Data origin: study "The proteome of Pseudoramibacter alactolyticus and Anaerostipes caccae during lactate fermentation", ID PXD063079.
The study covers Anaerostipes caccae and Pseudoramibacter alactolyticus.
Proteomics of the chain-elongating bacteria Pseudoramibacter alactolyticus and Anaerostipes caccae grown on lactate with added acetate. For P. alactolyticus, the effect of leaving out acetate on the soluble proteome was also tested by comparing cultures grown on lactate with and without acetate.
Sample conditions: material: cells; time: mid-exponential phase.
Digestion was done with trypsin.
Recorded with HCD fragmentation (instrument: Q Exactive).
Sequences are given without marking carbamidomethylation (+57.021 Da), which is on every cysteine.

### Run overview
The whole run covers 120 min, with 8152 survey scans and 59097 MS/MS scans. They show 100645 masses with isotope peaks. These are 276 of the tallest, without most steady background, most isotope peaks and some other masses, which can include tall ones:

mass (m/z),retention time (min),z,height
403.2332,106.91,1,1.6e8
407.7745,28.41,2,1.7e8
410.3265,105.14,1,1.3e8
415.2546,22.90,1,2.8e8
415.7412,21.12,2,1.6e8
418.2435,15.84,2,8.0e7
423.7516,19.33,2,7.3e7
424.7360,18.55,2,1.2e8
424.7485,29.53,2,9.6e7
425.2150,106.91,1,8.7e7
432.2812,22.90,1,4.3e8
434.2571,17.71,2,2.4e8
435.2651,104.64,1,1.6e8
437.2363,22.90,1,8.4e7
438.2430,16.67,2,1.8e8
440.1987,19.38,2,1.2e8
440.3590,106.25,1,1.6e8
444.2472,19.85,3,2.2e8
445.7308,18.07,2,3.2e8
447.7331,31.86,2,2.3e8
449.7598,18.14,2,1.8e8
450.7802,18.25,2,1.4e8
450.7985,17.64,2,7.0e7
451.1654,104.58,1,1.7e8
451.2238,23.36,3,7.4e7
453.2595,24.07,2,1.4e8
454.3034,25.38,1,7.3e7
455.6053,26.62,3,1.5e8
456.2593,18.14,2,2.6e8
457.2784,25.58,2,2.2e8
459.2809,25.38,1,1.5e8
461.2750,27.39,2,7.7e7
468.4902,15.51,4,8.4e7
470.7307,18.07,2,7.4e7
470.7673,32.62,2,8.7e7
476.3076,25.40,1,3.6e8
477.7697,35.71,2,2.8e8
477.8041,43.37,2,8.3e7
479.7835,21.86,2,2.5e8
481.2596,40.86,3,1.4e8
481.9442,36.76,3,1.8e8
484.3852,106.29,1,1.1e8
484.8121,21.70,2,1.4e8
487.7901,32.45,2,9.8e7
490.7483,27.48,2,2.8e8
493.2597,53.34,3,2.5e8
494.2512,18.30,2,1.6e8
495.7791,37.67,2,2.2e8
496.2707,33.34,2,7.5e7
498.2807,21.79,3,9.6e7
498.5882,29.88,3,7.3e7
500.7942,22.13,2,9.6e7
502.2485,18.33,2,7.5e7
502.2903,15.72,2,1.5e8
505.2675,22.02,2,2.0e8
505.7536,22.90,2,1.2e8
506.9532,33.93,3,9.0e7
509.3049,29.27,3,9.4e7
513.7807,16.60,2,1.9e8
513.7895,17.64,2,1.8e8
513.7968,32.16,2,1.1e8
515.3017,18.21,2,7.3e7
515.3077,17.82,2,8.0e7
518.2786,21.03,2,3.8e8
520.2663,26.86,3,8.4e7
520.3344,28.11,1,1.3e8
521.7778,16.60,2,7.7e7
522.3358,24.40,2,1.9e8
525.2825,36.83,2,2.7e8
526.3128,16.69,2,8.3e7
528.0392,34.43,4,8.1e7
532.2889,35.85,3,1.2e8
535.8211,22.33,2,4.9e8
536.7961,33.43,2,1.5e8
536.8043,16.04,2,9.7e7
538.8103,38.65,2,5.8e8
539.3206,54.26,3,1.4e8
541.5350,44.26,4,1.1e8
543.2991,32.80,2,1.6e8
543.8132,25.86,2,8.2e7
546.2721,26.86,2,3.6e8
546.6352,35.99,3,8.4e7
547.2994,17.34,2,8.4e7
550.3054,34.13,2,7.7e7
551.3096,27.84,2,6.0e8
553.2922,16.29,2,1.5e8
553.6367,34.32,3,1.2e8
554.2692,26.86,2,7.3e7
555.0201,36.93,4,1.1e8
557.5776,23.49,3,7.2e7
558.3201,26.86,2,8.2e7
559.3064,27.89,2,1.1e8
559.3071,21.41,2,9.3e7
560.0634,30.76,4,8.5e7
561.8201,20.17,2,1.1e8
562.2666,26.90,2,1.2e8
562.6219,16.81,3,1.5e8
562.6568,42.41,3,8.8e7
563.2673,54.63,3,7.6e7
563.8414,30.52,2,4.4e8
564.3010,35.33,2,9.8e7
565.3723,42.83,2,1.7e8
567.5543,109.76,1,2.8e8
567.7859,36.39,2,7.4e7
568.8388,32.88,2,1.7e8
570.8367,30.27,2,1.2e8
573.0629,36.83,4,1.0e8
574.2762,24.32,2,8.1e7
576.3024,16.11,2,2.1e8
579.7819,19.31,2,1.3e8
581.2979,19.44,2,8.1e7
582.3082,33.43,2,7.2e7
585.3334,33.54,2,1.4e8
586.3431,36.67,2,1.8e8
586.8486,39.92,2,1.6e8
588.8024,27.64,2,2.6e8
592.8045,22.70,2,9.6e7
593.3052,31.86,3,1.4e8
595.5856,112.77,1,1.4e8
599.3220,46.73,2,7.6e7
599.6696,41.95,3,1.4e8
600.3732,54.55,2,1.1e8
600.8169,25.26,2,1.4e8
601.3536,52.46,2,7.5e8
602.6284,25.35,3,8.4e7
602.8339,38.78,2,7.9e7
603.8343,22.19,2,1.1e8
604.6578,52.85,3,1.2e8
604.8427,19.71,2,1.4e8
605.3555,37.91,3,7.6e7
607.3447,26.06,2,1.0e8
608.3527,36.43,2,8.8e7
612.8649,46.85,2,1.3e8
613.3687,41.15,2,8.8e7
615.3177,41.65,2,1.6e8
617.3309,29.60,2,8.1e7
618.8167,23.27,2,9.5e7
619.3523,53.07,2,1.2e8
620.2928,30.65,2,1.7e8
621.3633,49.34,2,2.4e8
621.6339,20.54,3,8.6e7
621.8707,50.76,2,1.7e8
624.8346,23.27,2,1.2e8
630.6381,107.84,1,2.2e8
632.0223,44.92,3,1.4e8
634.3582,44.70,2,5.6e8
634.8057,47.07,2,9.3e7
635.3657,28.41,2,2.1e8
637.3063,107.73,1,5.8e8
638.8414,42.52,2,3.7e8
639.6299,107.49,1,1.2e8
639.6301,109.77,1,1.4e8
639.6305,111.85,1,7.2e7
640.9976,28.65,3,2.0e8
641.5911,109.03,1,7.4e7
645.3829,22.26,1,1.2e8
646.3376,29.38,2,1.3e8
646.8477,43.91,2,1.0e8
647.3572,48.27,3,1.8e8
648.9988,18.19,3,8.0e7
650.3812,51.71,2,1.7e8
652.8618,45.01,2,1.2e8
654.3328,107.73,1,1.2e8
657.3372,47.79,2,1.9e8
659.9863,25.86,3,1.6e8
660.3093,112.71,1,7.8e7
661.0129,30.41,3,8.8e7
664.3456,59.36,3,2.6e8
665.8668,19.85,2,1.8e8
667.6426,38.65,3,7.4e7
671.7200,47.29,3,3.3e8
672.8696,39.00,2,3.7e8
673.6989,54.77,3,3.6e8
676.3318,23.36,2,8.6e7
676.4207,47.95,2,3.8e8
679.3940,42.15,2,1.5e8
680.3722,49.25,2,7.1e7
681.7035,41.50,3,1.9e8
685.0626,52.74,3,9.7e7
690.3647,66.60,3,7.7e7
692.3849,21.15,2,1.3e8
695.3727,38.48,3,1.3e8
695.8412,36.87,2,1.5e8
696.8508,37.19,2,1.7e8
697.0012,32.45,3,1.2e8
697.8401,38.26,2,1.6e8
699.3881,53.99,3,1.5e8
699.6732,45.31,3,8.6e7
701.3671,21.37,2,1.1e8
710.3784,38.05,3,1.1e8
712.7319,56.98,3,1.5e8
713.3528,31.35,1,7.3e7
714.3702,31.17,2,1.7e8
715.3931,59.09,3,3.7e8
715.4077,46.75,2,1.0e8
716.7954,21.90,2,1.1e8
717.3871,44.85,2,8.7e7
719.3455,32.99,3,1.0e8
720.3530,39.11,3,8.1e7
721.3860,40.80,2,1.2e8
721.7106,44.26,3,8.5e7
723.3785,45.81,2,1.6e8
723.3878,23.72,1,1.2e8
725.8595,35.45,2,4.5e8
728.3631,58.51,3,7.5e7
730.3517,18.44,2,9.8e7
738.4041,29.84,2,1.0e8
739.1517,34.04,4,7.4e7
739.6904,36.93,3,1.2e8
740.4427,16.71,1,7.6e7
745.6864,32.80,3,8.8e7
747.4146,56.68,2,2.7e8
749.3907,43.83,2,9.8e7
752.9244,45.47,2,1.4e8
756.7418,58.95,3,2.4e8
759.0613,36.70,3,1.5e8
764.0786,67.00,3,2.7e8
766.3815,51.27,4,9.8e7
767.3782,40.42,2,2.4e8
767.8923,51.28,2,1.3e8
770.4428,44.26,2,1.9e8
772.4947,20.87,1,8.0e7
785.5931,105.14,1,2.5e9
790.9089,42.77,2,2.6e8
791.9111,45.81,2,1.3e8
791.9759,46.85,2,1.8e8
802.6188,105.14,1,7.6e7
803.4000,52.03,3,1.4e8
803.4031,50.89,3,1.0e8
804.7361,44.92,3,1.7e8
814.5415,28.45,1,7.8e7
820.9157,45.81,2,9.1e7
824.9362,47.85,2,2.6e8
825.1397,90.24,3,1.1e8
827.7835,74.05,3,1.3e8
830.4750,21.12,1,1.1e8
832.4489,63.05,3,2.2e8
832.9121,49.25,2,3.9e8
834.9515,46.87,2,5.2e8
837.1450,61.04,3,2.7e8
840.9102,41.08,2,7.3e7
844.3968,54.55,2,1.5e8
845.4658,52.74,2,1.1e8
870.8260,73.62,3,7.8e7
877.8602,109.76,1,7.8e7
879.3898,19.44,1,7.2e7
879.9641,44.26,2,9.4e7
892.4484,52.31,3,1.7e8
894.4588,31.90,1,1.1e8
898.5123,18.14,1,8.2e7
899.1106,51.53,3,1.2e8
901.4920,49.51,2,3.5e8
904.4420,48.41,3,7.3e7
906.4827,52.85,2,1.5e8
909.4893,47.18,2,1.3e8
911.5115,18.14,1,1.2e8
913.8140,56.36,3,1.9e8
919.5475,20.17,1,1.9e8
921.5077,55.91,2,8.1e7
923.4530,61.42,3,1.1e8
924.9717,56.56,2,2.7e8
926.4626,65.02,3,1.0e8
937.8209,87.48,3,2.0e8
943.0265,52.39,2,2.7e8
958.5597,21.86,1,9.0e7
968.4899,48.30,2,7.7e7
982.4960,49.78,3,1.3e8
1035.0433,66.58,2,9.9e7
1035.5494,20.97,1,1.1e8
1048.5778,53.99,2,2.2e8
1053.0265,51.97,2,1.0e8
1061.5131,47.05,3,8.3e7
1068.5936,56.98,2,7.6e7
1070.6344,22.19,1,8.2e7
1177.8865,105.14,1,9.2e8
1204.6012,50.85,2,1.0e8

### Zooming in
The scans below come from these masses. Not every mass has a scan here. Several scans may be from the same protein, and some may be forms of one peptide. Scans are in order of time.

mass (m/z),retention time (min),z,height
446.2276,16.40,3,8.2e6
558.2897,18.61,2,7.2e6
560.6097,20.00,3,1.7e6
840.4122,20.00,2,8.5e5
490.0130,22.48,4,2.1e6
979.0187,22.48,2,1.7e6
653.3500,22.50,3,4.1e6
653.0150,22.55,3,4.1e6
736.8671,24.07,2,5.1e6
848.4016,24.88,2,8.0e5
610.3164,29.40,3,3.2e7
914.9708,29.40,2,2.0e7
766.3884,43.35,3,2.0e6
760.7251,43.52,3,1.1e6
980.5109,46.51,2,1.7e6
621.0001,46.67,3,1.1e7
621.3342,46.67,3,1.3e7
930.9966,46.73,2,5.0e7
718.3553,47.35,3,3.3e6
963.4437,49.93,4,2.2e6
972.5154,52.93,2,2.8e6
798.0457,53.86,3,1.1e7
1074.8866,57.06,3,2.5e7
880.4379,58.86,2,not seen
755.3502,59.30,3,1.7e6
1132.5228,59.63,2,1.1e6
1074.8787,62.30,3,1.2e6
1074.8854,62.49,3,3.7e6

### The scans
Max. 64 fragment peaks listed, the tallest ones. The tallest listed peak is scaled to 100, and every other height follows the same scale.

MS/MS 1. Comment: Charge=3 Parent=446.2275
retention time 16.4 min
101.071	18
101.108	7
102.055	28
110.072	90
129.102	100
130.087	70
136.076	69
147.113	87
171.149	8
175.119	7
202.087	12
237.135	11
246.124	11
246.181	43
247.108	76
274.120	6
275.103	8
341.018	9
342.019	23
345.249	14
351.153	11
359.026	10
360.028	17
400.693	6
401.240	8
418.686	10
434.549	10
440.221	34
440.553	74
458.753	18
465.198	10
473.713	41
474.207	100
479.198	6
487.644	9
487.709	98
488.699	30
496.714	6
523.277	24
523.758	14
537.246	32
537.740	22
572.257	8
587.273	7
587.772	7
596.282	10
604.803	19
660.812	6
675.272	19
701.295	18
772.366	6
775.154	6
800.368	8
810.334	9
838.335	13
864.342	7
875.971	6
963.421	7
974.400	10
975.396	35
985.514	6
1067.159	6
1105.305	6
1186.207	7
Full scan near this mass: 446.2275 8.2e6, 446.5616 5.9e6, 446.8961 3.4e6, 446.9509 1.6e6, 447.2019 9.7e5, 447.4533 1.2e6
Proposed sequence: QYEDRYHVVK
Match confidence: 99%
Peak assignments: 101.07 is a1, 101.11 is K immonium, 102.06 is E immonium, 110.07 is H immonium, 129.10 is y1-H2O, 130.09 is y1-NH3, 136.08 is Y immonium, 147.11 is y1, 237.14 is int. HV, 246.18 is y2, 274.12 is b2-H2O, 275.10 is b2-NH3, 345.25 is y3, 401.24 is y6++, 440.22 is precursor-H2O+++, 440.55 is precursor-NH3+++, 458.75 is y7++, 487.71 is b7-H2O++, 496.71 is b7++, 523.28 is y8++, 537.25 is b8-H2O++, 537.74 is b8-NH3++, 572.26 is int. DRYH, 587.27 is b9-NH3++, 587.77 is b9-NH3++ iso1, 604.80 is y9++, 675.27 is b5-NH3, 838.34 is b6-NH3, 975.40 is b7-NH3

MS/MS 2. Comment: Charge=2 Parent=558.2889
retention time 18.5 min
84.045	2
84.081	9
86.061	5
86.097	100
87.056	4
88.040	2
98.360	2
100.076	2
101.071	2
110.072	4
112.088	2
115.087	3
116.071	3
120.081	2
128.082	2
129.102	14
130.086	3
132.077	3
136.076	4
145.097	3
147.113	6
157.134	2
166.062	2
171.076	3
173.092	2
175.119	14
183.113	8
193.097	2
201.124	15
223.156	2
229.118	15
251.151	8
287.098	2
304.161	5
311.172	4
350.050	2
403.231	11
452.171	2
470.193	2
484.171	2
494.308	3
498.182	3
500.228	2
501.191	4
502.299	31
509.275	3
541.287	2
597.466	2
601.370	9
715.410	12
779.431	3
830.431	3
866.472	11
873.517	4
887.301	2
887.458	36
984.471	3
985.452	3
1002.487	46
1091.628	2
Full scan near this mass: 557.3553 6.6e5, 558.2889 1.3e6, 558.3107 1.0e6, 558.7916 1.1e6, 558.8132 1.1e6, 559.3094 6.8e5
Proposed sequence: IDGDNVVVER
Match confidence: 99%
Peak assignments: 84.05 is E-H2O immonium, 86.10 is L/I immonium, 87.06 is N immonium, 88.04 is D immonium, 112.09 is R-NH3 immonium, 175.12 is y1, 201.12 is a2, 229.12 is b2, 287.10 is int. GDN, 304.16 is y2, 403.23 is y3, 498.18 is b5-NH3, 502.30 is y4, 601.37 is y5, 715.41 is y6, 830.43 is y7, 887.46 is y8, 984.47 is y9-H2O, 985.45 is y9-NH3, 1002.49 is y9

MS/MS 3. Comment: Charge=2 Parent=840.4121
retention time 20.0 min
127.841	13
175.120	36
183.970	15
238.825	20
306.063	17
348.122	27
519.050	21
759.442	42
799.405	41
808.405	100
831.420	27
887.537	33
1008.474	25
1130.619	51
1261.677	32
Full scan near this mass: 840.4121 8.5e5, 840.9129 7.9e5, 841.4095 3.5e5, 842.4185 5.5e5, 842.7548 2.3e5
Proposed sequence: EAM[Oxidation]AMGADKGVLVTDR
Match confidence: 85%
Peak assignments: 175.12 is y1, 348.12 is b3, 759.44 is y7, 831.42 is precursor-H2O++, 887.54 is y8, 1130.62 is y11, 1261.68 is y12

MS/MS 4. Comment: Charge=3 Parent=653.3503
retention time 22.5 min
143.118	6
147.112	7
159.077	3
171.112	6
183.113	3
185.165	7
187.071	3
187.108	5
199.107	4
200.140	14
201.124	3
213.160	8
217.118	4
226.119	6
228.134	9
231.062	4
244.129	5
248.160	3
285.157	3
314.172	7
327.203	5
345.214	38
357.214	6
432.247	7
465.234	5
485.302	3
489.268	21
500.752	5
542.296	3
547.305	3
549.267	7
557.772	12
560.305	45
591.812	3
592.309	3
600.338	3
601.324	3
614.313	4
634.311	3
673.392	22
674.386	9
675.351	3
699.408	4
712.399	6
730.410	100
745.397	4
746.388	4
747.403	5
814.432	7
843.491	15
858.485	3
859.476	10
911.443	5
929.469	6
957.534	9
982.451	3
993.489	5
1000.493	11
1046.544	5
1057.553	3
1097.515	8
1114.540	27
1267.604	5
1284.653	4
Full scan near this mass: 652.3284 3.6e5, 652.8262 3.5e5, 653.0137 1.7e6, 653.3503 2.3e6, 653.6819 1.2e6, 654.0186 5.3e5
Proposed sequence: KDLKDVDDANIGLAGSPTK as its M+1 isotope
Match confidence: 99%
Peak assignments: 143.12 is int. IG-CO, 147.11 is y1, 159.08 is int. DA-CO, 171.11 is int. IG, 187.07 is int. DA, 199.11 is int. PT, 200.14 is int. NI-CO, 226.12 is b2-H2O, 228.13 is int. NI, 231.06 is int. DD, 244.13 is b2, 248.16 is y2, 285.16 is int. NIG, 327.20 is y3-H2O, 345.21 is y3, 357.21 is b3, 432.25 is y4, 465.23 is b8++, 485.30 is b4, 489.27 is y5, 500.75 is b9++, 542.30 is y6-H2O, 549.27 is b10-NH3++, 557.77 is b10++, 560.31 is y6, 600.34 is b5, 614.31 is b11++, 634.31 is b12-NH3++, 673.39 is y7, 699.41 is b6, 712.40 is y8-H2O, 730.41 is y8, 814.43 is b7, 843.49 is y9, 911.44 is b8-H2O, 929.47 is b8, 957.53 is y10, 1000.49 is b9, 1097.52 is b10-NH3, 1114.54 is b10, 1267.60 is b12-NH3, 1284.65 is b12

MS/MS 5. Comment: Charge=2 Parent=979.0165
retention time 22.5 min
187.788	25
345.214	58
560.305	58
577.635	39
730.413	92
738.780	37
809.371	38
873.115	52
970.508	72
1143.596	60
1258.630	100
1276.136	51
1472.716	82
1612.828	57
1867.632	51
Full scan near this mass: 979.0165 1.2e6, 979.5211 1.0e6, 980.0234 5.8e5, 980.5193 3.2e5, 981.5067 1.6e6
Proposed sequence: KDLKDVDDANIGLAGSPTK
Match confidence: 90%
Peak assignments: 345.21 is y3, 560.31 is y6, 730.41 is y8, 970.51 is precursor-NH3++, 1143.60 is y12, 1258.63 is y13, 1472.72 is y15, 1612.83 is b16

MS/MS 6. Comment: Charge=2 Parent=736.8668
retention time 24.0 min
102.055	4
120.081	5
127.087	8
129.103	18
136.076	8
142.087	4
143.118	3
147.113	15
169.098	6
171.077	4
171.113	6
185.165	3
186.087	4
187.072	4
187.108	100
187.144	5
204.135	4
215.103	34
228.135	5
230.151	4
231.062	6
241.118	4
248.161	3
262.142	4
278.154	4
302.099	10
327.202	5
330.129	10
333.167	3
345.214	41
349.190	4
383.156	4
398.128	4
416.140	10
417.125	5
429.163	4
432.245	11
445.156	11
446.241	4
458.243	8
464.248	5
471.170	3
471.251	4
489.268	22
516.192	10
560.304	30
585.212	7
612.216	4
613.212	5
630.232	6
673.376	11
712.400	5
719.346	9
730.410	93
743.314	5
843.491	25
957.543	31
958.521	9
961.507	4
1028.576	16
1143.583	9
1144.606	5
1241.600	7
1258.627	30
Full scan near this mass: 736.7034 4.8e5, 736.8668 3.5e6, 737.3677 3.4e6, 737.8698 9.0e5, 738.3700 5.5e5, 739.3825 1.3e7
Against scan 5, this peptide measures about 484.30 Da lighter. Shared peaks include that scan's y3, y6, y8 and y13.
Proposed sequence: DVDDANIGLAGSPTK
Match confidence: 99%
Peak assignments: 129.10 is y1-H2O, 143.12 is int. IG-CO, 147.11 is y1, 171.11 is int. IG, 186.09 is int. AN, 187.07 is int. DA, 187.11 is a2, 215.10 is b2, 228.14 is int. NI, 230.15 is y2-H2O, 231.06 is int. DD, 248.16 is y2, 302.10 is int. DDA, 327.20 is y3-H2O, 330.13 is b3, 345.21 is y3, 416.14 is int. DDAN, 432.25 is y4, 445.16 is b4, 471.25 is y5-H2O, 489.27 is y5, 516.19 is b5, 560.30 is y6, 613.21 is b6-NH3, 630.23 is b6, 712.40 is y8-H2O, 730.41 is y8, 743.31 is b7, 843.49 is y9, 957.54 is y10, 1028.58 is y11, 1241.60 is y13-NH3, 1258.63 is y13

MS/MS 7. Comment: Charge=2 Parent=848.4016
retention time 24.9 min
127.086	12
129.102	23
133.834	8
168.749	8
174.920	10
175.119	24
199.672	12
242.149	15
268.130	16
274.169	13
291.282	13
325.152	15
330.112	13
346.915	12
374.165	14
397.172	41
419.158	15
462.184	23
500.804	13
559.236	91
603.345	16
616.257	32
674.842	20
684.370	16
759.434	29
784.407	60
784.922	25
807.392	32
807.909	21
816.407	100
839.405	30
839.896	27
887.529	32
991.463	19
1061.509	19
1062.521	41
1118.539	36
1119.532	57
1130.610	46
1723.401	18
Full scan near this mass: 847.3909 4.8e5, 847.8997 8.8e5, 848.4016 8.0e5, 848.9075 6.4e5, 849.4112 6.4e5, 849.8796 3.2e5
Against scan 3, the neutral mass is about 15.98 Da heavier. The peaks in common include scan 3's y1, y7, y8 and y11.
Proposed sequence: EAM[Oxidation]AM[Oxidation]GADKGVLVTDR
Match confidence: 90%
Peak assignments: 175.12 is y1, 330.11 is b3-H2O, 374.17 is y3-NH3, 419.16 is b4, 603.35 is y5, 674.84 is y13++, 759.43 is y7, 816.41 is precursor-CH4SO++, 839.41 is precursor-H2O++, 839.90 is precursor-NH3++, 887.53 is y8, 1130.61 is y11

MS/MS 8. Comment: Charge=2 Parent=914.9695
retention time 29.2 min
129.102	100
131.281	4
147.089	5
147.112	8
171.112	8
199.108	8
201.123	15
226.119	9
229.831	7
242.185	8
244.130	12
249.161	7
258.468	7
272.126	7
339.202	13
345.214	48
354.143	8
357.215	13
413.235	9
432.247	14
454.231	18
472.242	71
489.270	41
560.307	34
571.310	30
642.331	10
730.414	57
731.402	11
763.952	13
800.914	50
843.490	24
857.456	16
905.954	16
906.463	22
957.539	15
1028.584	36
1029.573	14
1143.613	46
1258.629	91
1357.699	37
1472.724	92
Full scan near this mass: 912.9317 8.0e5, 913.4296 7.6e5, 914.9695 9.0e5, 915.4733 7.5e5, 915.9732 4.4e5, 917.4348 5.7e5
Relative to scan 5, the neutral mass is about 128.09 Da lighter. Shared peaks include scan 5's y3, y6, y8, y12, y13 and y15.
Proposed sequence: DLKDVDDANIGLAGSPTK
Match confidence: 99%
Peak assignments: 129.10 is y1-H2O, 147.11 is y1, 171.11 is int. IG, 199.11 is int. PT, 201.12 is a2, 242.19 is int. LK, 244.13 is int. KD, 339.20 is b3-H2O, 345.21 is y3, 357.22 is b3, 432.25 is y4, 454.23 is b4-H2O, 472.24 is b4, 489.27 is y5, 560.31 is y6, 571.31 is b5, 730.41 is y8, 800.91 is y16++, 843.49 is y9, 857.46 is y17++, 906.46 is precursor-NH3++, 957.54 is y10, 1028.58 is y11, 1143.61 is y12, 1258.63 is y13, 1357.70 is y14, 1472.72 is y15

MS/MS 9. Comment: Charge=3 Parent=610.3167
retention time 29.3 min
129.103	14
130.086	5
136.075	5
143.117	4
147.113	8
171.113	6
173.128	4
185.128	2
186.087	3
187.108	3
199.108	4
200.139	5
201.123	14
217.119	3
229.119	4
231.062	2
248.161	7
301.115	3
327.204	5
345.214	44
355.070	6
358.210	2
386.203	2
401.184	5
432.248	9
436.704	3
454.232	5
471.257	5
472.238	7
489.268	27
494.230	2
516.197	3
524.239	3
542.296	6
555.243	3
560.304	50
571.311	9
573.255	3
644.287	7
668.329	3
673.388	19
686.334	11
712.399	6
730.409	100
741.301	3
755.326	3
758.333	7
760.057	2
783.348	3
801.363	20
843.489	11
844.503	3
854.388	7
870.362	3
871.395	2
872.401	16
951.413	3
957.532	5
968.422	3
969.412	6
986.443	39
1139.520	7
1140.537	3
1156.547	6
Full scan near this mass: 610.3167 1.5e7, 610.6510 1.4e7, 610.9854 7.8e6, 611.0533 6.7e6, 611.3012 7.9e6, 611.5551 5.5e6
Same neutral mass as scan 8, at another charge and at about the same time. Shared peaks include scan 8's y1, y3, y4, y5, y6, y8, y9 and y10.
Proposed sequence: DLKDVDDANIGLAGSPTK
Match confidence: 99%
Peak assignments: 129.10 is y1-H2O, 130.09 is y1-NH3, 143.12 is int. IG-CO, 147.11 is y1, 171.11 is int. IG, 185.13 is int. LA, 186.09 is int. AN, 199.11 is int. PT, 201.12 is a2, 229.12 is b2, 231.06 is int. DD, 248.16 is y2, 301.12 is int. DAN, 327.20 is y3-H2O, 345.21 is y3, 401.18 is b7++, 432.25 is y4, 436.70 is b8++, 454.23 is b4-H2O, 471.26 is y5-H2O, 472.24 is b4, 489.27 is y5, 542.30 is y6-H2O, 560.30 is y6, 571.31 is b5, 668.33 is b6-H2O, 673.39 is y7, 686.33 is b6, 712.40 is y8-H2O, 730.41 is y8, 783.35 is b7-H2O, 801.36 is b7, 843.49 is y9, 854.39 is b8-H2O, 872.40 is b8, 957.53 is y10, 969.41 is b9-NH3, 986.44 is b9, 1139.52 is b11-NH3, 1156.55 is b11

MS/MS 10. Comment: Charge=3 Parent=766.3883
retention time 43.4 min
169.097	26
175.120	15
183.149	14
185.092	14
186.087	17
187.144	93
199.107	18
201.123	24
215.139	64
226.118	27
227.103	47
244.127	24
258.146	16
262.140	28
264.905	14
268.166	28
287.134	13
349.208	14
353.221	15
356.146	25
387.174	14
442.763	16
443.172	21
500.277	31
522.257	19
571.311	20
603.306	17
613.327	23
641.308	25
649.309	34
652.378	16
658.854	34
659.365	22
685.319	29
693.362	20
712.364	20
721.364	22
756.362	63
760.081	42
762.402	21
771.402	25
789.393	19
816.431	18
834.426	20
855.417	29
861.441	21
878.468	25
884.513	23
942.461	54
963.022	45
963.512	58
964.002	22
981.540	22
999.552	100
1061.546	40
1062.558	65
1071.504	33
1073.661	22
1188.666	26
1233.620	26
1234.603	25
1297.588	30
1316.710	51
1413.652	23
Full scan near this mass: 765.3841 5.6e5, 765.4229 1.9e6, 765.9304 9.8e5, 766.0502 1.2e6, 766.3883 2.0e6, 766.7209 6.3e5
Proposed sequence: KGAGEKVTLDPEESVAYIM[Oxidation]DK as its M+1 isotope
Match confidence: 99%
Peak assignments: 169.10 is b2-NH3, 186.09 is int. GAG, 244.13 is y2-H2O, 258.15 is int. SVA, 262.14 is y2, 356.15 is int. PEE, 442.76 is b9++, 500.28 is b10++, 522.26 is y4, 571.31 is b6, 613.33 is b12++, 649.31 is y11++, 652.38 is b7-H2O, 685.32 is y5, 712.36 is b14-H2O++, 721.36 is b14++, 756.36 is y6, 855.42 is y7, 878.47 is y8-CH4SO, 884.51 is b9, 942.46 is y8, 981.54 is b10-H2O, 999.55 is b10, 1071.50 is y9, 1297.59 is y11

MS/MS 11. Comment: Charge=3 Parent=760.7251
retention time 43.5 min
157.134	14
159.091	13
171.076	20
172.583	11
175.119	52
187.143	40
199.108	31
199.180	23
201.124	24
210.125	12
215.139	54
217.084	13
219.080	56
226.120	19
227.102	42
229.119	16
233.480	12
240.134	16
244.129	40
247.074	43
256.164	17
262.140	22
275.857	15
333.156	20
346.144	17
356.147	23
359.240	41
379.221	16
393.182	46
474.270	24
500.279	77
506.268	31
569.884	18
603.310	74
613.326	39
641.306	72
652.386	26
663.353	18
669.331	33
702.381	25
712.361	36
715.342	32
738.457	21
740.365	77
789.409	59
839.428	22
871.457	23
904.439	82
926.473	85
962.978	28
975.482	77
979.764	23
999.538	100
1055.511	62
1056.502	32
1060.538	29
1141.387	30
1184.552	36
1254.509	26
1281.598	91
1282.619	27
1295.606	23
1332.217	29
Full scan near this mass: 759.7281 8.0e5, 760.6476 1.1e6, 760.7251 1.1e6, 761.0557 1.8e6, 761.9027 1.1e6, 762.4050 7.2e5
Proposed sequence: KGAGEKVTLDPEESVAYIMDK
Match confidence: 90%
Peak assignments: 187.14 is int. TL-CO, 199.11 is int. PE-CO, 201.12 is int. VT, 215.14 is int. TL, 217.08 is int. ES, 219.08 is int. MD-CO, 227.10 is int. PE, 229.12 is int. LD, 240.13 is b3-NH3, 244.13 is y2-H2O, 247.07 is int. MD, 262.14 is y2, 356.15 is int. PEE, 393.18 is y3, 500.28 is b10++, 506.27 is y4, 613.33 is b12++, 641.31 is y11++, 652.39 is b7-H2O, 669.33 is y5, 712.36 is b14-H2O++, 740.37 is y6, 839.43 is y7, 926.47 is y8, 975.48 is y17-NH3++, 999.54 is b10, 1055.51 is y9, 1184.55 is y10, 1281.60 is y11

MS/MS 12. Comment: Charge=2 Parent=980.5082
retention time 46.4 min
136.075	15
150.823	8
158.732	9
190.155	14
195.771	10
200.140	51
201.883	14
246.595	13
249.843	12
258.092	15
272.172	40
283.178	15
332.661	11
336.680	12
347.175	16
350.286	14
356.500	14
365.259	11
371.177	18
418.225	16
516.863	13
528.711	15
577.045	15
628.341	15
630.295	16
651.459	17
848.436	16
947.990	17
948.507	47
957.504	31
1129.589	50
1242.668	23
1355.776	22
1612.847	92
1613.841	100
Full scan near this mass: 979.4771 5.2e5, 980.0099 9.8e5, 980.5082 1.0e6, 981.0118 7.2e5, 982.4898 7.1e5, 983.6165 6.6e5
Proposed sequence: AKM[Oxidation]PCLITALSELNEPR as its M+1 isotope
Match confidence: 99%
Peak assignments: 200.14 is b2, 258.09 is int. PC, 272.17 is y2, 283.18 is b3-CH4SO, 347.18 is b3, 371.18 is int. PCL, 628.34 is y5, 957.50 is y8, 1129.59 is y10, 1242.67 is y11, 1612.85 is y14, 1613.84 is y14 iso1

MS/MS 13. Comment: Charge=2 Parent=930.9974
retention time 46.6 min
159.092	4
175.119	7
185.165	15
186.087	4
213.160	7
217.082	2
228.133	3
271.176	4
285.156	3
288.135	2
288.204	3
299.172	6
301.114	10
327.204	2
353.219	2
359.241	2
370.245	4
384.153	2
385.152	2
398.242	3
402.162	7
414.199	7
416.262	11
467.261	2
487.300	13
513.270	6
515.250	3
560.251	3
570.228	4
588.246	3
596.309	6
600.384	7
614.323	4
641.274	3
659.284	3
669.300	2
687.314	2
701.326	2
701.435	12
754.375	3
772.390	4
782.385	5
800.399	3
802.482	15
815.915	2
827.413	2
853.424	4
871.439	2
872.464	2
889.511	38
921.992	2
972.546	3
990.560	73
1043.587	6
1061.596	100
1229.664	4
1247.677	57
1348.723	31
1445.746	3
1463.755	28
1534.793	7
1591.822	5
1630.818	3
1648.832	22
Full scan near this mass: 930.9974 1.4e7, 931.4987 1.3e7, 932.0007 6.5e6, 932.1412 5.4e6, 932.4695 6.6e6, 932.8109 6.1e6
Proposed sequence: VLGGADTWATSTTLAGAIR
Match confidence: 99%
Peak assignments: 159.09 is W immonium, 175.12 is y1, 185.17 is a2, 186.09 is int. GGA, 213.16 is b2, 217.08 is int. DT, 228.13 is int. LGG, 271.18 is y2-NH3, 288.14 is int. TW, 288.20 is y2, 299.17 is int. LGGA, 301.11 is int. GGAD, 327.20 is b4, 359.24 is y3, 370.25 is a5, 398.24 is b5, 416.26 is y4, 487.30 is y5, 513.27 is b6, 596.31 is b7-H2O, 600.38 is y6, 614.32 is b7, 701.44 is y7, 782.39 is b8-H2O, 800.40 is b8, 802.48 is y8, 815.92 is y17-H2O++, 853.42 is b9-H2O, 871.44 is b9, 872.46 is y18-H2O++, 889.51 is y9, 921.99 is precursor-H2O++, 972.55 is y10-H2O, 990.56 is y10, 1043.59 is y11-H2O, 1061.60 is y11, 1229.66 is y12-H2O, 1247.68 is y12, 1348.72 is y13, 1445.75 is b15, 1463.76 is y14, 1534.79 is y15, 1591.82 is y16, 1630.82 is y17-H2O, 1648.83 is y17

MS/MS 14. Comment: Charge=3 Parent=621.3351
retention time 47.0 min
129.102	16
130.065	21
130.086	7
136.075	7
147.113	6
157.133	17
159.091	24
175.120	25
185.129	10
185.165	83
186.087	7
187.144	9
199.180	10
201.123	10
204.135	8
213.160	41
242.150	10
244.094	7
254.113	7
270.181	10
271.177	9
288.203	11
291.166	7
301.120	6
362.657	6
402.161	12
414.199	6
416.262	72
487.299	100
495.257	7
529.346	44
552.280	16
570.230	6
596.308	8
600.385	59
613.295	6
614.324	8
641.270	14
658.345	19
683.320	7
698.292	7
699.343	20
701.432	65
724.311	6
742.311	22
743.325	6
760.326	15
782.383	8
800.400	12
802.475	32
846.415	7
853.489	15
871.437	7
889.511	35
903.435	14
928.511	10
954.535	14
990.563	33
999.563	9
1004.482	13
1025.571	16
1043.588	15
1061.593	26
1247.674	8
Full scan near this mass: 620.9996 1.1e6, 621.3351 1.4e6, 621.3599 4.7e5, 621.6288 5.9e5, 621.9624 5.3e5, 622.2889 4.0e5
Proposed sequence: VLGGADTWATSTTLAGAIR as its M+1 isotope
Match confidence: 99%
Peak assignments: 157.13 is int. LA-CO, 159.09 is W immonium, 175.12 is y1, 185.13 is int. LA, 185.17 is a2, 186.09 is int. GGA, 213.16 is b2, 242.15 is int. LAG, 244.09 is int. GAD, 270.18 is b3, 271.18 is y2-NH3, 288.20 is y2, 416.26 is y4, 487.30 is y5, 495.26 is b6-H2O, 596.31 is b7-H2O, 600.39 is y6, 614.32 is b7, 701.43 is y7, 782.38 is b8-H2O, 800.40 is b8, 802.48 is y8, 871.44 is b9, 889.51 is y9, 990.56 is y10, 1043.59 is y11-H2O, 1061.59 is y11, 1247.67 is y12

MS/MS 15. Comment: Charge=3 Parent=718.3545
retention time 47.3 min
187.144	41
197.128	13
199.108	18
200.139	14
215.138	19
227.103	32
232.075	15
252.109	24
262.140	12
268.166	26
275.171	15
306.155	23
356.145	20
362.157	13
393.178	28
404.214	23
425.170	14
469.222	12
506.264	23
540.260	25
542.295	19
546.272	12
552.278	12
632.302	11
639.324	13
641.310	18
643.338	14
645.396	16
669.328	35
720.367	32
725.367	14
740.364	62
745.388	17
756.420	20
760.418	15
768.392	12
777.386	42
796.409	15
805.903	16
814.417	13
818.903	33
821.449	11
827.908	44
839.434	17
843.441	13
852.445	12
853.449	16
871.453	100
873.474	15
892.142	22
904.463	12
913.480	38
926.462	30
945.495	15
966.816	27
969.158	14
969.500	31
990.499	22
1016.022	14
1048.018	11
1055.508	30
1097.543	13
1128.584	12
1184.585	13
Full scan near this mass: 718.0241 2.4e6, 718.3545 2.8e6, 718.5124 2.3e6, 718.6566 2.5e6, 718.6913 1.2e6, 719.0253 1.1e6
Proposed sequence: GAGEKVTLDPEESVAYIMDK as its M+1 isotope
Match confidence: 99%
Peak assignments: 262.14 is y2, 356.15 is int. PEE, 393.18 is y3, 506.26 is y4, 542.30 is b6, 632.30 is y11-H2O++, 641.31 is y11++, 643.34 is b7, 669.33 is y5, 740.36 is y6, 756.42 is b8, 839.43 is y7, 853.45 is b9-H2O, 871.45 is b9, 926.46 is y8, 1048.02 is y19++, 1055.51 is y9, 1097.54 is b11

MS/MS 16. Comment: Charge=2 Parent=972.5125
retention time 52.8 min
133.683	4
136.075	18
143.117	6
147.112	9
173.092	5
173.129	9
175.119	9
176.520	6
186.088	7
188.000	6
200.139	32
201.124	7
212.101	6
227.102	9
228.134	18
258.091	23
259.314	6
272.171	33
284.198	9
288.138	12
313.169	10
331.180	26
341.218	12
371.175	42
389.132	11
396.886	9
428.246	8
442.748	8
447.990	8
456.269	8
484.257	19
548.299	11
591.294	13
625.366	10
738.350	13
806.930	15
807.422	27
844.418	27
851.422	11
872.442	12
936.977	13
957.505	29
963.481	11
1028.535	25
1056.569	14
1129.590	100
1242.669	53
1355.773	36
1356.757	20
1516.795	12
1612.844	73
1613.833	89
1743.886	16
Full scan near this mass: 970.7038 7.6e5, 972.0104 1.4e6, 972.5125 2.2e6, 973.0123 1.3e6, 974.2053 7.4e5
Proposed sequence: AKMPCLITALSELNEPR as its M+1 isotope
Match confidence: 99%
Peak assignments: 173.09 is int. TA, 173.13 is int. LS-CO, 175.12 is y1, 200.14 is b2, 201.12 is int. LS, 227.10 is int. EP, 228.13 is int. LN, 258.09 is int. PC, 272.17 is y2, 313.17 is b3-H2O, 331.18 is b3, 371.18 is int. PCL, 389.13 is int. MPC, 484.26 is int. PCLI, 806.93 is y14++, 844.42 is y7, 872.44 is y15++, 957.51 is y8, 963.48 is precursor-NH3++, 1028.54 is y9, 1129.59 is y10, 1242.67 is y11, 1355.77 is y12, 1612.84 is y14, 1743.89 is y15

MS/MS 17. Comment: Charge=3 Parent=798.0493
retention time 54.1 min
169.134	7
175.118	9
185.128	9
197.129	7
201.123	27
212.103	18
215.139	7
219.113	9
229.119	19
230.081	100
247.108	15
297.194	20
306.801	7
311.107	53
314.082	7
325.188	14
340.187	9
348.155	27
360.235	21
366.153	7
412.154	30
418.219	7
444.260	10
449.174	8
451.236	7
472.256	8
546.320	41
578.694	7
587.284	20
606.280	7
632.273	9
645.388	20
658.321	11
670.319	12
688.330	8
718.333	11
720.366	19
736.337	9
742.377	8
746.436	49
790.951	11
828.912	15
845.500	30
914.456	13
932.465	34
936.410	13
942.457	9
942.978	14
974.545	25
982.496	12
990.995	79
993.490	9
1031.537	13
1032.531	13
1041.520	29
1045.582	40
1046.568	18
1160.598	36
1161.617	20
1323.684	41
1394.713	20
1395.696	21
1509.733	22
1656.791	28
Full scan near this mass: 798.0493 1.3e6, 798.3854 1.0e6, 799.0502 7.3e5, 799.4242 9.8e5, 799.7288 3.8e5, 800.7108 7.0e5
Proposed sequence: YM[Oxidation]TPGGIFDAYDAEVTVWGRK
Match confidence: 99%
Peak assignments: 201.12 is int. VT, 212.10 is int. PGG, 229.12 is int. EV, 247.11 is b2-CH4SO, 311.11 is b2, 325.19 is int. PGGI, 348.16 is b3-CH4SO, 360.24 is y3, 412.15 is b3, 472.26 is int. PGGIF, 546.32 is y4, 587.28 is int. PGGIFD, 645.39 is y5, 718.33 is b7-H2O, 736.34 is b7, 746.44 is y6, 828.91 is y14++, 845.50 is y7, 942.46 is y17++, 974.55 is y8, 982.50 is y18-NH3++, 991.00 is y18++, 1032.53 is y19-H2O++, 1041.52 is y19++, 1045.58 is y9, 1160.60 is y10, 1323.68 is y11, 1394.71 is y12, 1509.73 is y13, 1656.79 is y14

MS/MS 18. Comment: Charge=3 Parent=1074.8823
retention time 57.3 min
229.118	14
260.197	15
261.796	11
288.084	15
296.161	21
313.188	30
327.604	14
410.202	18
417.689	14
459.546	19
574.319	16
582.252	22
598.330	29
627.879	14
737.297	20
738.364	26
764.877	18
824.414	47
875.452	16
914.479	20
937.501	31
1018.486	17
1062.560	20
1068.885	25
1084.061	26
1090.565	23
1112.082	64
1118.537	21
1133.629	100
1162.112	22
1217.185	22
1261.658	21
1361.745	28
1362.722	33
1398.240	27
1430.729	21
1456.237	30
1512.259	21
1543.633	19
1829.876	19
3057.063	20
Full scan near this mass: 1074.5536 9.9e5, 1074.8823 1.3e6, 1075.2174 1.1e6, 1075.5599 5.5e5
Proposed sequence: QAIDGDTAQVGPQ[Deamidated]ISEHLDIPVISYAQDIK
Match confidence: 65%
Alternative assignments: QAIDGDTAQ[Deamidated]VGPQISEHLDIPVISYAQDIK - 15%
Peak assignments under the best match: 229.12 is int. ID, 260.20 is y2, 288.08 is int. DGD, 296.16 is b3-NH3, 313.19 is b3, 410.20 is b4-H2O, 574.32 is y5, 582.25 is b6-H2O, 824.41 is y7, 914.48 is y16++, 937.50 is y8, 1068.89 is precursor-H2O+++, 1084.06 is y19++, 1133.63 is y10, 1162.11 is y21++, 1261.66 is y23++, 1361.75 is y12, 1512.26 is y28++

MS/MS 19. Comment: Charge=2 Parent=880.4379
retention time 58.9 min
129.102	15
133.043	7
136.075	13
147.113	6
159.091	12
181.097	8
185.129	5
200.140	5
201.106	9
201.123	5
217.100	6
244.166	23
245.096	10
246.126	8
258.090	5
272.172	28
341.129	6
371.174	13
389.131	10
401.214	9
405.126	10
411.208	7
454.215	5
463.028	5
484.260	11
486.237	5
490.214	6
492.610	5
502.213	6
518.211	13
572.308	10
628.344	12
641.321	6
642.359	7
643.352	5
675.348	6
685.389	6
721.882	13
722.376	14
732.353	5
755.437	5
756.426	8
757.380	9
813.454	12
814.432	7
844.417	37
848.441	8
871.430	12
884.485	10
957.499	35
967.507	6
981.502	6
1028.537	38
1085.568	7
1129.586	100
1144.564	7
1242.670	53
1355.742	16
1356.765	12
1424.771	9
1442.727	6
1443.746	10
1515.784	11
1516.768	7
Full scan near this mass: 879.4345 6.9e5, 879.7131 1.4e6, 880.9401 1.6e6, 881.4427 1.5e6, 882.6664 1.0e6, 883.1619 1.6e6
Proposed sequence: M[Oxidation]PCLITALSELNEPR
Match confidence: 99%
Peak assignments: 133.04 is C(cam) immonium, 181.10 is b2-CH4SO, 185.13 is int. AL, 201.12 is int. LS, 217.10 is a2, 245.10 is b2, 258.09 is int. PC, 272.17 is y2, 341.13 is b3-CH4SO, 371.17 is int. PCL, 401.21 is y3, 405.13 is b3, 454.22 is b4-CH4SO, 484.26 is int. PCLI, 490.21 is a4, 518.21 is b4, 628.34 is y5, 757.38 is y6, 844.42 is y7, 848.44 is precursor-CH4SO++, 871.43 is precursor-H2O++, 957.50 is y8, 1028.54 is y9, 1129.59 is y10, 1242.67 is y11, 1355.74 is y12, 1515.78 is y13

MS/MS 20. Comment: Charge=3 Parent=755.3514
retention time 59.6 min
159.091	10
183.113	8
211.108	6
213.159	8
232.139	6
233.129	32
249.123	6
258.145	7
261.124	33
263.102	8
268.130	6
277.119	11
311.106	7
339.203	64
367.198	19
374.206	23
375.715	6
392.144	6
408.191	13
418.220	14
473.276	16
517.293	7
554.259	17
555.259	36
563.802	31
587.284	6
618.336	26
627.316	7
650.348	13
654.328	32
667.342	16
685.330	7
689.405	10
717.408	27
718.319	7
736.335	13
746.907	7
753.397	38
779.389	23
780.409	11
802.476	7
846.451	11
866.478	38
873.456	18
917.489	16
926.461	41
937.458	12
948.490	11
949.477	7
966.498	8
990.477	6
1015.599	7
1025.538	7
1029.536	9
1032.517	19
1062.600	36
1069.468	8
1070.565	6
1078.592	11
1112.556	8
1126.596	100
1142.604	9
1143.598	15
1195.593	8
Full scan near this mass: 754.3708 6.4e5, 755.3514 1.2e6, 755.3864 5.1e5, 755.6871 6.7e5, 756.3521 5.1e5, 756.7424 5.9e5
Against scan 17, this peptide measures about 128.09 Da lighter. The peaks in common include scan 17's b2 and b7. Shifted by that mass: that scan's y3 to 232.14 (y2 here), y4 to 418.22 (y3 here), y5 to 517.29 (y4 here), y6 to 618.34 (y5 here), y7 to 717.41 (y6 here).
Proposed sequence: YM[Oxidation]TPGGIFDAYDAEVTVWGR
Match confidence: 99%
Peak assignments: 159.09 is W immonium, 232.14 is y2, 311.11 is b2, 418.22 is y3, 517.29 is y4, 618.34 is y5, 717.41 is y6, 718.32 is b7-H2O, 736.34 is b7, 846.45 is y7, 917.49 is y8, 1032.52 is y9, 1069.47 is b10, 1195.59 is y10

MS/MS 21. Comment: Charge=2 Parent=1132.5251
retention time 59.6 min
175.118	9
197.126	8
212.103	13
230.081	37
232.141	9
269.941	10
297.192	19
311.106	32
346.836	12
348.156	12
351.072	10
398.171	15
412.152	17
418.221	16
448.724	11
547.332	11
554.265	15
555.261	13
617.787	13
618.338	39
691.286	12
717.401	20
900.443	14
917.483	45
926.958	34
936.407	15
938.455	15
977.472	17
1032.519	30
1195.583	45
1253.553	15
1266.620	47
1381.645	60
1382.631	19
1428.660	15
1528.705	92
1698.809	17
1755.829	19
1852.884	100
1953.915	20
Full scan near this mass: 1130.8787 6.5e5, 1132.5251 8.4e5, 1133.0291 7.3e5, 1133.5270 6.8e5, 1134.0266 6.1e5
The same neutral mass as scan 20, at another charge and at about the same time. The peaks in common include scan 20's b2, y2, y3, y5, y6, y8, y9 and y10.
Proposed sequence: YM[Oxidation]TPGGIFDAYDAEVTVWGR
Match confidence: 99%
Peak assignments: 175.12 is y1, 212.10 is int. PGG, 232.14 is y2, 311.11 is b2, 348.16 is b3-CH4SO, 412.15 is b3, 418.22 is y3, 618.34 is y5, 717.40 is y6, 900.44 is y8-NH3, 917.48 is y8, 926.96 is y17++, 977.47 is y18++, 1032.52 is y9, 1195.58 is y10, 1266.62 is y11, 1381.65 is y12, 1528.71 is y13, 1698.81 is y15, 1755.83 is y16, 1852.88 is y17, 1953.92 is y18

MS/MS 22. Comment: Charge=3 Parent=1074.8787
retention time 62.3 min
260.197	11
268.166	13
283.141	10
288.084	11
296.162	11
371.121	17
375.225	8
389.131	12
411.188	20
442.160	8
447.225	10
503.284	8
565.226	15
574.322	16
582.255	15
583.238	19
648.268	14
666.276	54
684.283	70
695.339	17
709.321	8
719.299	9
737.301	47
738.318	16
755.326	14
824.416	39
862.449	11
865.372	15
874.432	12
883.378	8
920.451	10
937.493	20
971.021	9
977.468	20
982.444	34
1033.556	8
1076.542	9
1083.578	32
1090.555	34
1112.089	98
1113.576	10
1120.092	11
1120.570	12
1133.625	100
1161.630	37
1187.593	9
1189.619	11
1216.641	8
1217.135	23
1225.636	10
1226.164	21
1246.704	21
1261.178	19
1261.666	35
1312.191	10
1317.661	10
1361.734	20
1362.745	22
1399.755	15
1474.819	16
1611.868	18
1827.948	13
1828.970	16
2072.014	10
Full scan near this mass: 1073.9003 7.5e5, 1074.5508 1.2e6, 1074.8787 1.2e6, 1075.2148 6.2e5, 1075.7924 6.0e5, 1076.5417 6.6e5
Proposed sequence: QAIDGDTAQ[Deamidated]VGPQISEHLDIPVISYAQDIK
Match confidence: 90%
Peak assignments: 260.20 is y2, 283.14 is int. GPQ, 288.08 is int. DGD, 296.16 is b3-NH3, 375.23 is y3, 389.13 is int. DGDT, 411.19 is b4-NH3, 503.28 is y4, 574.32 is y5, 582.26 is b6-H2O, 583.24 is b6-NH3, 684.28 is b7-NH3, 755.33 is b8-NH3, 824.42 is y7, 862.45 is y15-NH3++, 883.38 is b9-H2O, 937.49 is y8, 971.02 is y17++, 982.44 is b10-H2O, 1083.58 is y19++, 1112.09 is y20++, 1133.63 is y10, 1161.63 is y21++, 1217.14 is y22-H2O++, 1246.70 is y11, 1261.67 is y23++, 1312.19 is y24++, 1361.73 is y12, 1362.75 is y12 iso1, 1474.82 is y13, 1611.87 is y14, 1827.95 is y16, 2072.01 is b20-H2O

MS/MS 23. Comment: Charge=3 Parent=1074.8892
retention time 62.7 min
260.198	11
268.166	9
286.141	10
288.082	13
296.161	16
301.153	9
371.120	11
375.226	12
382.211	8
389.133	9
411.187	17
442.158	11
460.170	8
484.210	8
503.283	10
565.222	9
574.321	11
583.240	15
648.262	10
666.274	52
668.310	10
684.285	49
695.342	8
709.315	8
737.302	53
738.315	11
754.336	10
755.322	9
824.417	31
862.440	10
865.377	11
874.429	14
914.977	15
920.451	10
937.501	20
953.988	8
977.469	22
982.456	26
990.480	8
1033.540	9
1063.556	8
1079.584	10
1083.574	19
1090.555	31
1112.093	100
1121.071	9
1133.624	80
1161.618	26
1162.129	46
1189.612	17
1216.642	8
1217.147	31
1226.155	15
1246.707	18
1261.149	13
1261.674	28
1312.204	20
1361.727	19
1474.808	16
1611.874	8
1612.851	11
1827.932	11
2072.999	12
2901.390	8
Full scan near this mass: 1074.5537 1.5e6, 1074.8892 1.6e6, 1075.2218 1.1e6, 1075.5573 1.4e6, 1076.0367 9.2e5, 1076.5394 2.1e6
The same precursor as scan 22 and at about the same time. Recurring here: scan 22's y13, y14, y16, y19++, y20++, y21++, y23++ and y24++.
Proposed sequence: QAIDGDTAQ[Deamidated]VGPQISEHLDIPVISYAQDIK
Match confidence: 55%
Alternative assignments: QAIDGDTAQVGPQISEHLDIPVISYAQDIK as its M+1 isotope - 30%
Peak assignments under the best match: 260.20 is y2, 286.14 is int. IDG, 288.08 is int. DGD, 296.16 is b3-NH3, 375.23 is y3, 382.21 is int. VGPQ, 389.13 is int. DGDT, 411.19 is b4-NH3, 503.28 is y4, 574.32 is y5, 583.24 is b6-NH3, 684.29 is b7-NH3, 754.34 is b8-H2O, 755.32 is b8-NH3, 824.42 is y7, 862.44 is y15-NH3++, 937.50 is y8, 982.46 is b10-H2O, 1083.57 is y19++, 1112.09 is y20++, 1133.62 is y10, 1161.62 is y21++, 1162.13 is y21++ iso1, 1217.15 is y22-H2O++, 1226.16 is y22++, 1246.71 is y11, 1261.67 is y23++, 1312.20 is y24++, 1361.73 is y12, 1474.81 is y13, 1611.87 is y14, 1827.93 is y16, 2073.00 is b20-NH3

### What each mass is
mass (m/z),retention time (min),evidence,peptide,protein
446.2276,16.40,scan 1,QYEDRYHVVK,Electron transfer flavoprotein small subunit (B0M9N0)
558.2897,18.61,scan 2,IDGDNVVVER,Electron transfer flavoprotein small subunit (B0M9N0)
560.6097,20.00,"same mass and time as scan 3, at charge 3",EAM[Oxidation]AMGADKGVLVTDR,Electron transfer flavoprotein small subunit (B0M9N0)
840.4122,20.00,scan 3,EAM[Oxidation]AMGADKGVLVTDR,Electron transfer flavoprotein small subunit (B0M9N0)
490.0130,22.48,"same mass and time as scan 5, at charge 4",KDLKDVDDANIGLAGSPTK,Electron transfer flavoprotein small subunit (B0M9N0)
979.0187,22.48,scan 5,KDLKDVDDANIGLAGSPTK,Electron transfer flavoprotein small subunit (B0M9N0)
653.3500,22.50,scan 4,KDLKDVDDANIGLAGSPTK as its M+1 isotope,Electron transfer flavoprotein small subunit (B0M9N0)
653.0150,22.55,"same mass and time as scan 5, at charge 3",KDLKDVDDANIGLAGSPTK,Electron transfer flavoprotein small subunit (B0M9N0)
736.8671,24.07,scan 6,DVDDANIGLAGSPTK,Electron transfer flavoprotein small subunit (B0M9N0)
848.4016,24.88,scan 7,EAM[Oxidation]AM[Oxidation]GADKGVLVTDR,Electron transfer flavoprotein small subunit (B0M9N0)
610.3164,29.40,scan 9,DLKDVDDANIGLAGSPTK,Electron transfer flavoprotein small subunit (B0M9N0)
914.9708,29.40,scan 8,DLKDVDDANIGLAGSPTK,Electron transfer flavoprotein small subunit (B0M9N0)
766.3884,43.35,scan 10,KGAGEKVTLDPEESVAYIM[Oxidation]DK as its M+1 isotope,Electron transfer flavoprotein small subunit (B0M9N0)
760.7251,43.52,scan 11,KGAGEKVTLDPEESVAYIMDK,Electron transfer flavoprotein small subunit (B0M9N0)
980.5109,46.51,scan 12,AKM[Oxidation]PCLITALSELNEPR as its M+1 isotope,Electron transfer flavoprotein small subunit (B0M9N0)
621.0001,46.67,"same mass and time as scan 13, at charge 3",VLGGADTWATSTTLAGAIR,Electron transfer flavoprotein small subunit (B0M9N0)
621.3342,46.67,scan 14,VLGGADTWATSTTLAGAIR as its M+1 isotope,Electron transfer flavoprotein small subunit (B0M9N0)
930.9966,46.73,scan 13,VLGGADTWATSTTLAGAIR,Electron transfer flavoprotein small subunit (B0M9N0)
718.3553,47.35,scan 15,GAGEKVTLDPEESVAYIMDK as its M+1 isotope,Electron transfer flavoprotein small subunit (B0M9N0)
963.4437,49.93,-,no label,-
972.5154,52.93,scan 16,AKMPCLITALSELNEPR as its M+1 isotope,Electron transfer flavoprotein small subunit (B0M9N0)
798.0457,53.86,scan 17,YM[Oxidation]TPGGIFDAYDAEVTVWGRK,Electron transfer flavoprotein small subunit (B0M9N0)
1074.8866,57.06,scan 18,QAIDGDTAQVGPQ[Deamidated]ISEHLDIPVISYAQDIK (uncertain),"Electron transfer flavoprotein small subunit (B0M9N0), if the peptide is right"
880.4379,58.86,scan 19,M[Oxidation]PCLITALSELNEPR,Electron transfer flavoprotein small subunit (B0M9N0)
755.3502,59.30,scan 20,YM[Oxidation]TPGGIFDAYDAEVTVWGR,Electron transfer flavoprotein small subunit (B0M9N0)
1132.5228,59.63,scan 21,YM[Oxidation]TPGGIFDAYDAEVTVWGR,Electron transfer flavoprotein small subunit (B0M9N0)
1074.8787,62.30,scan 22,QAIDGDTAQ[Deamidated]VGPQISEHLDIPVISYAQDIK,Electron transfer flavoprotein small subunit (B0M9N0)
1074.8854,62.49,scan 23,QAIDGDTAQ[Deamidated]VGPQISEHLDIPVISYAQDIK (uncertain),Electron transfer flavoprotein small subunit (B0M9N0)

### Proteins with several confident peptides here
- Scans 1, 2, 3, 4, 5, 6, 7, 8, 9, 10, 11, 12, 13, 14, 15, 16, 17, 19, 20, 21, 22 and 23: 14 peptides of Electron transfer flavoprotein small subunit (ANACAC_00252, B0M9N0, Anaerostipes caccae). These scans cover residues 72-106, 118-223 and 233-253 of its 260 residues. Scan 18 may belong here too.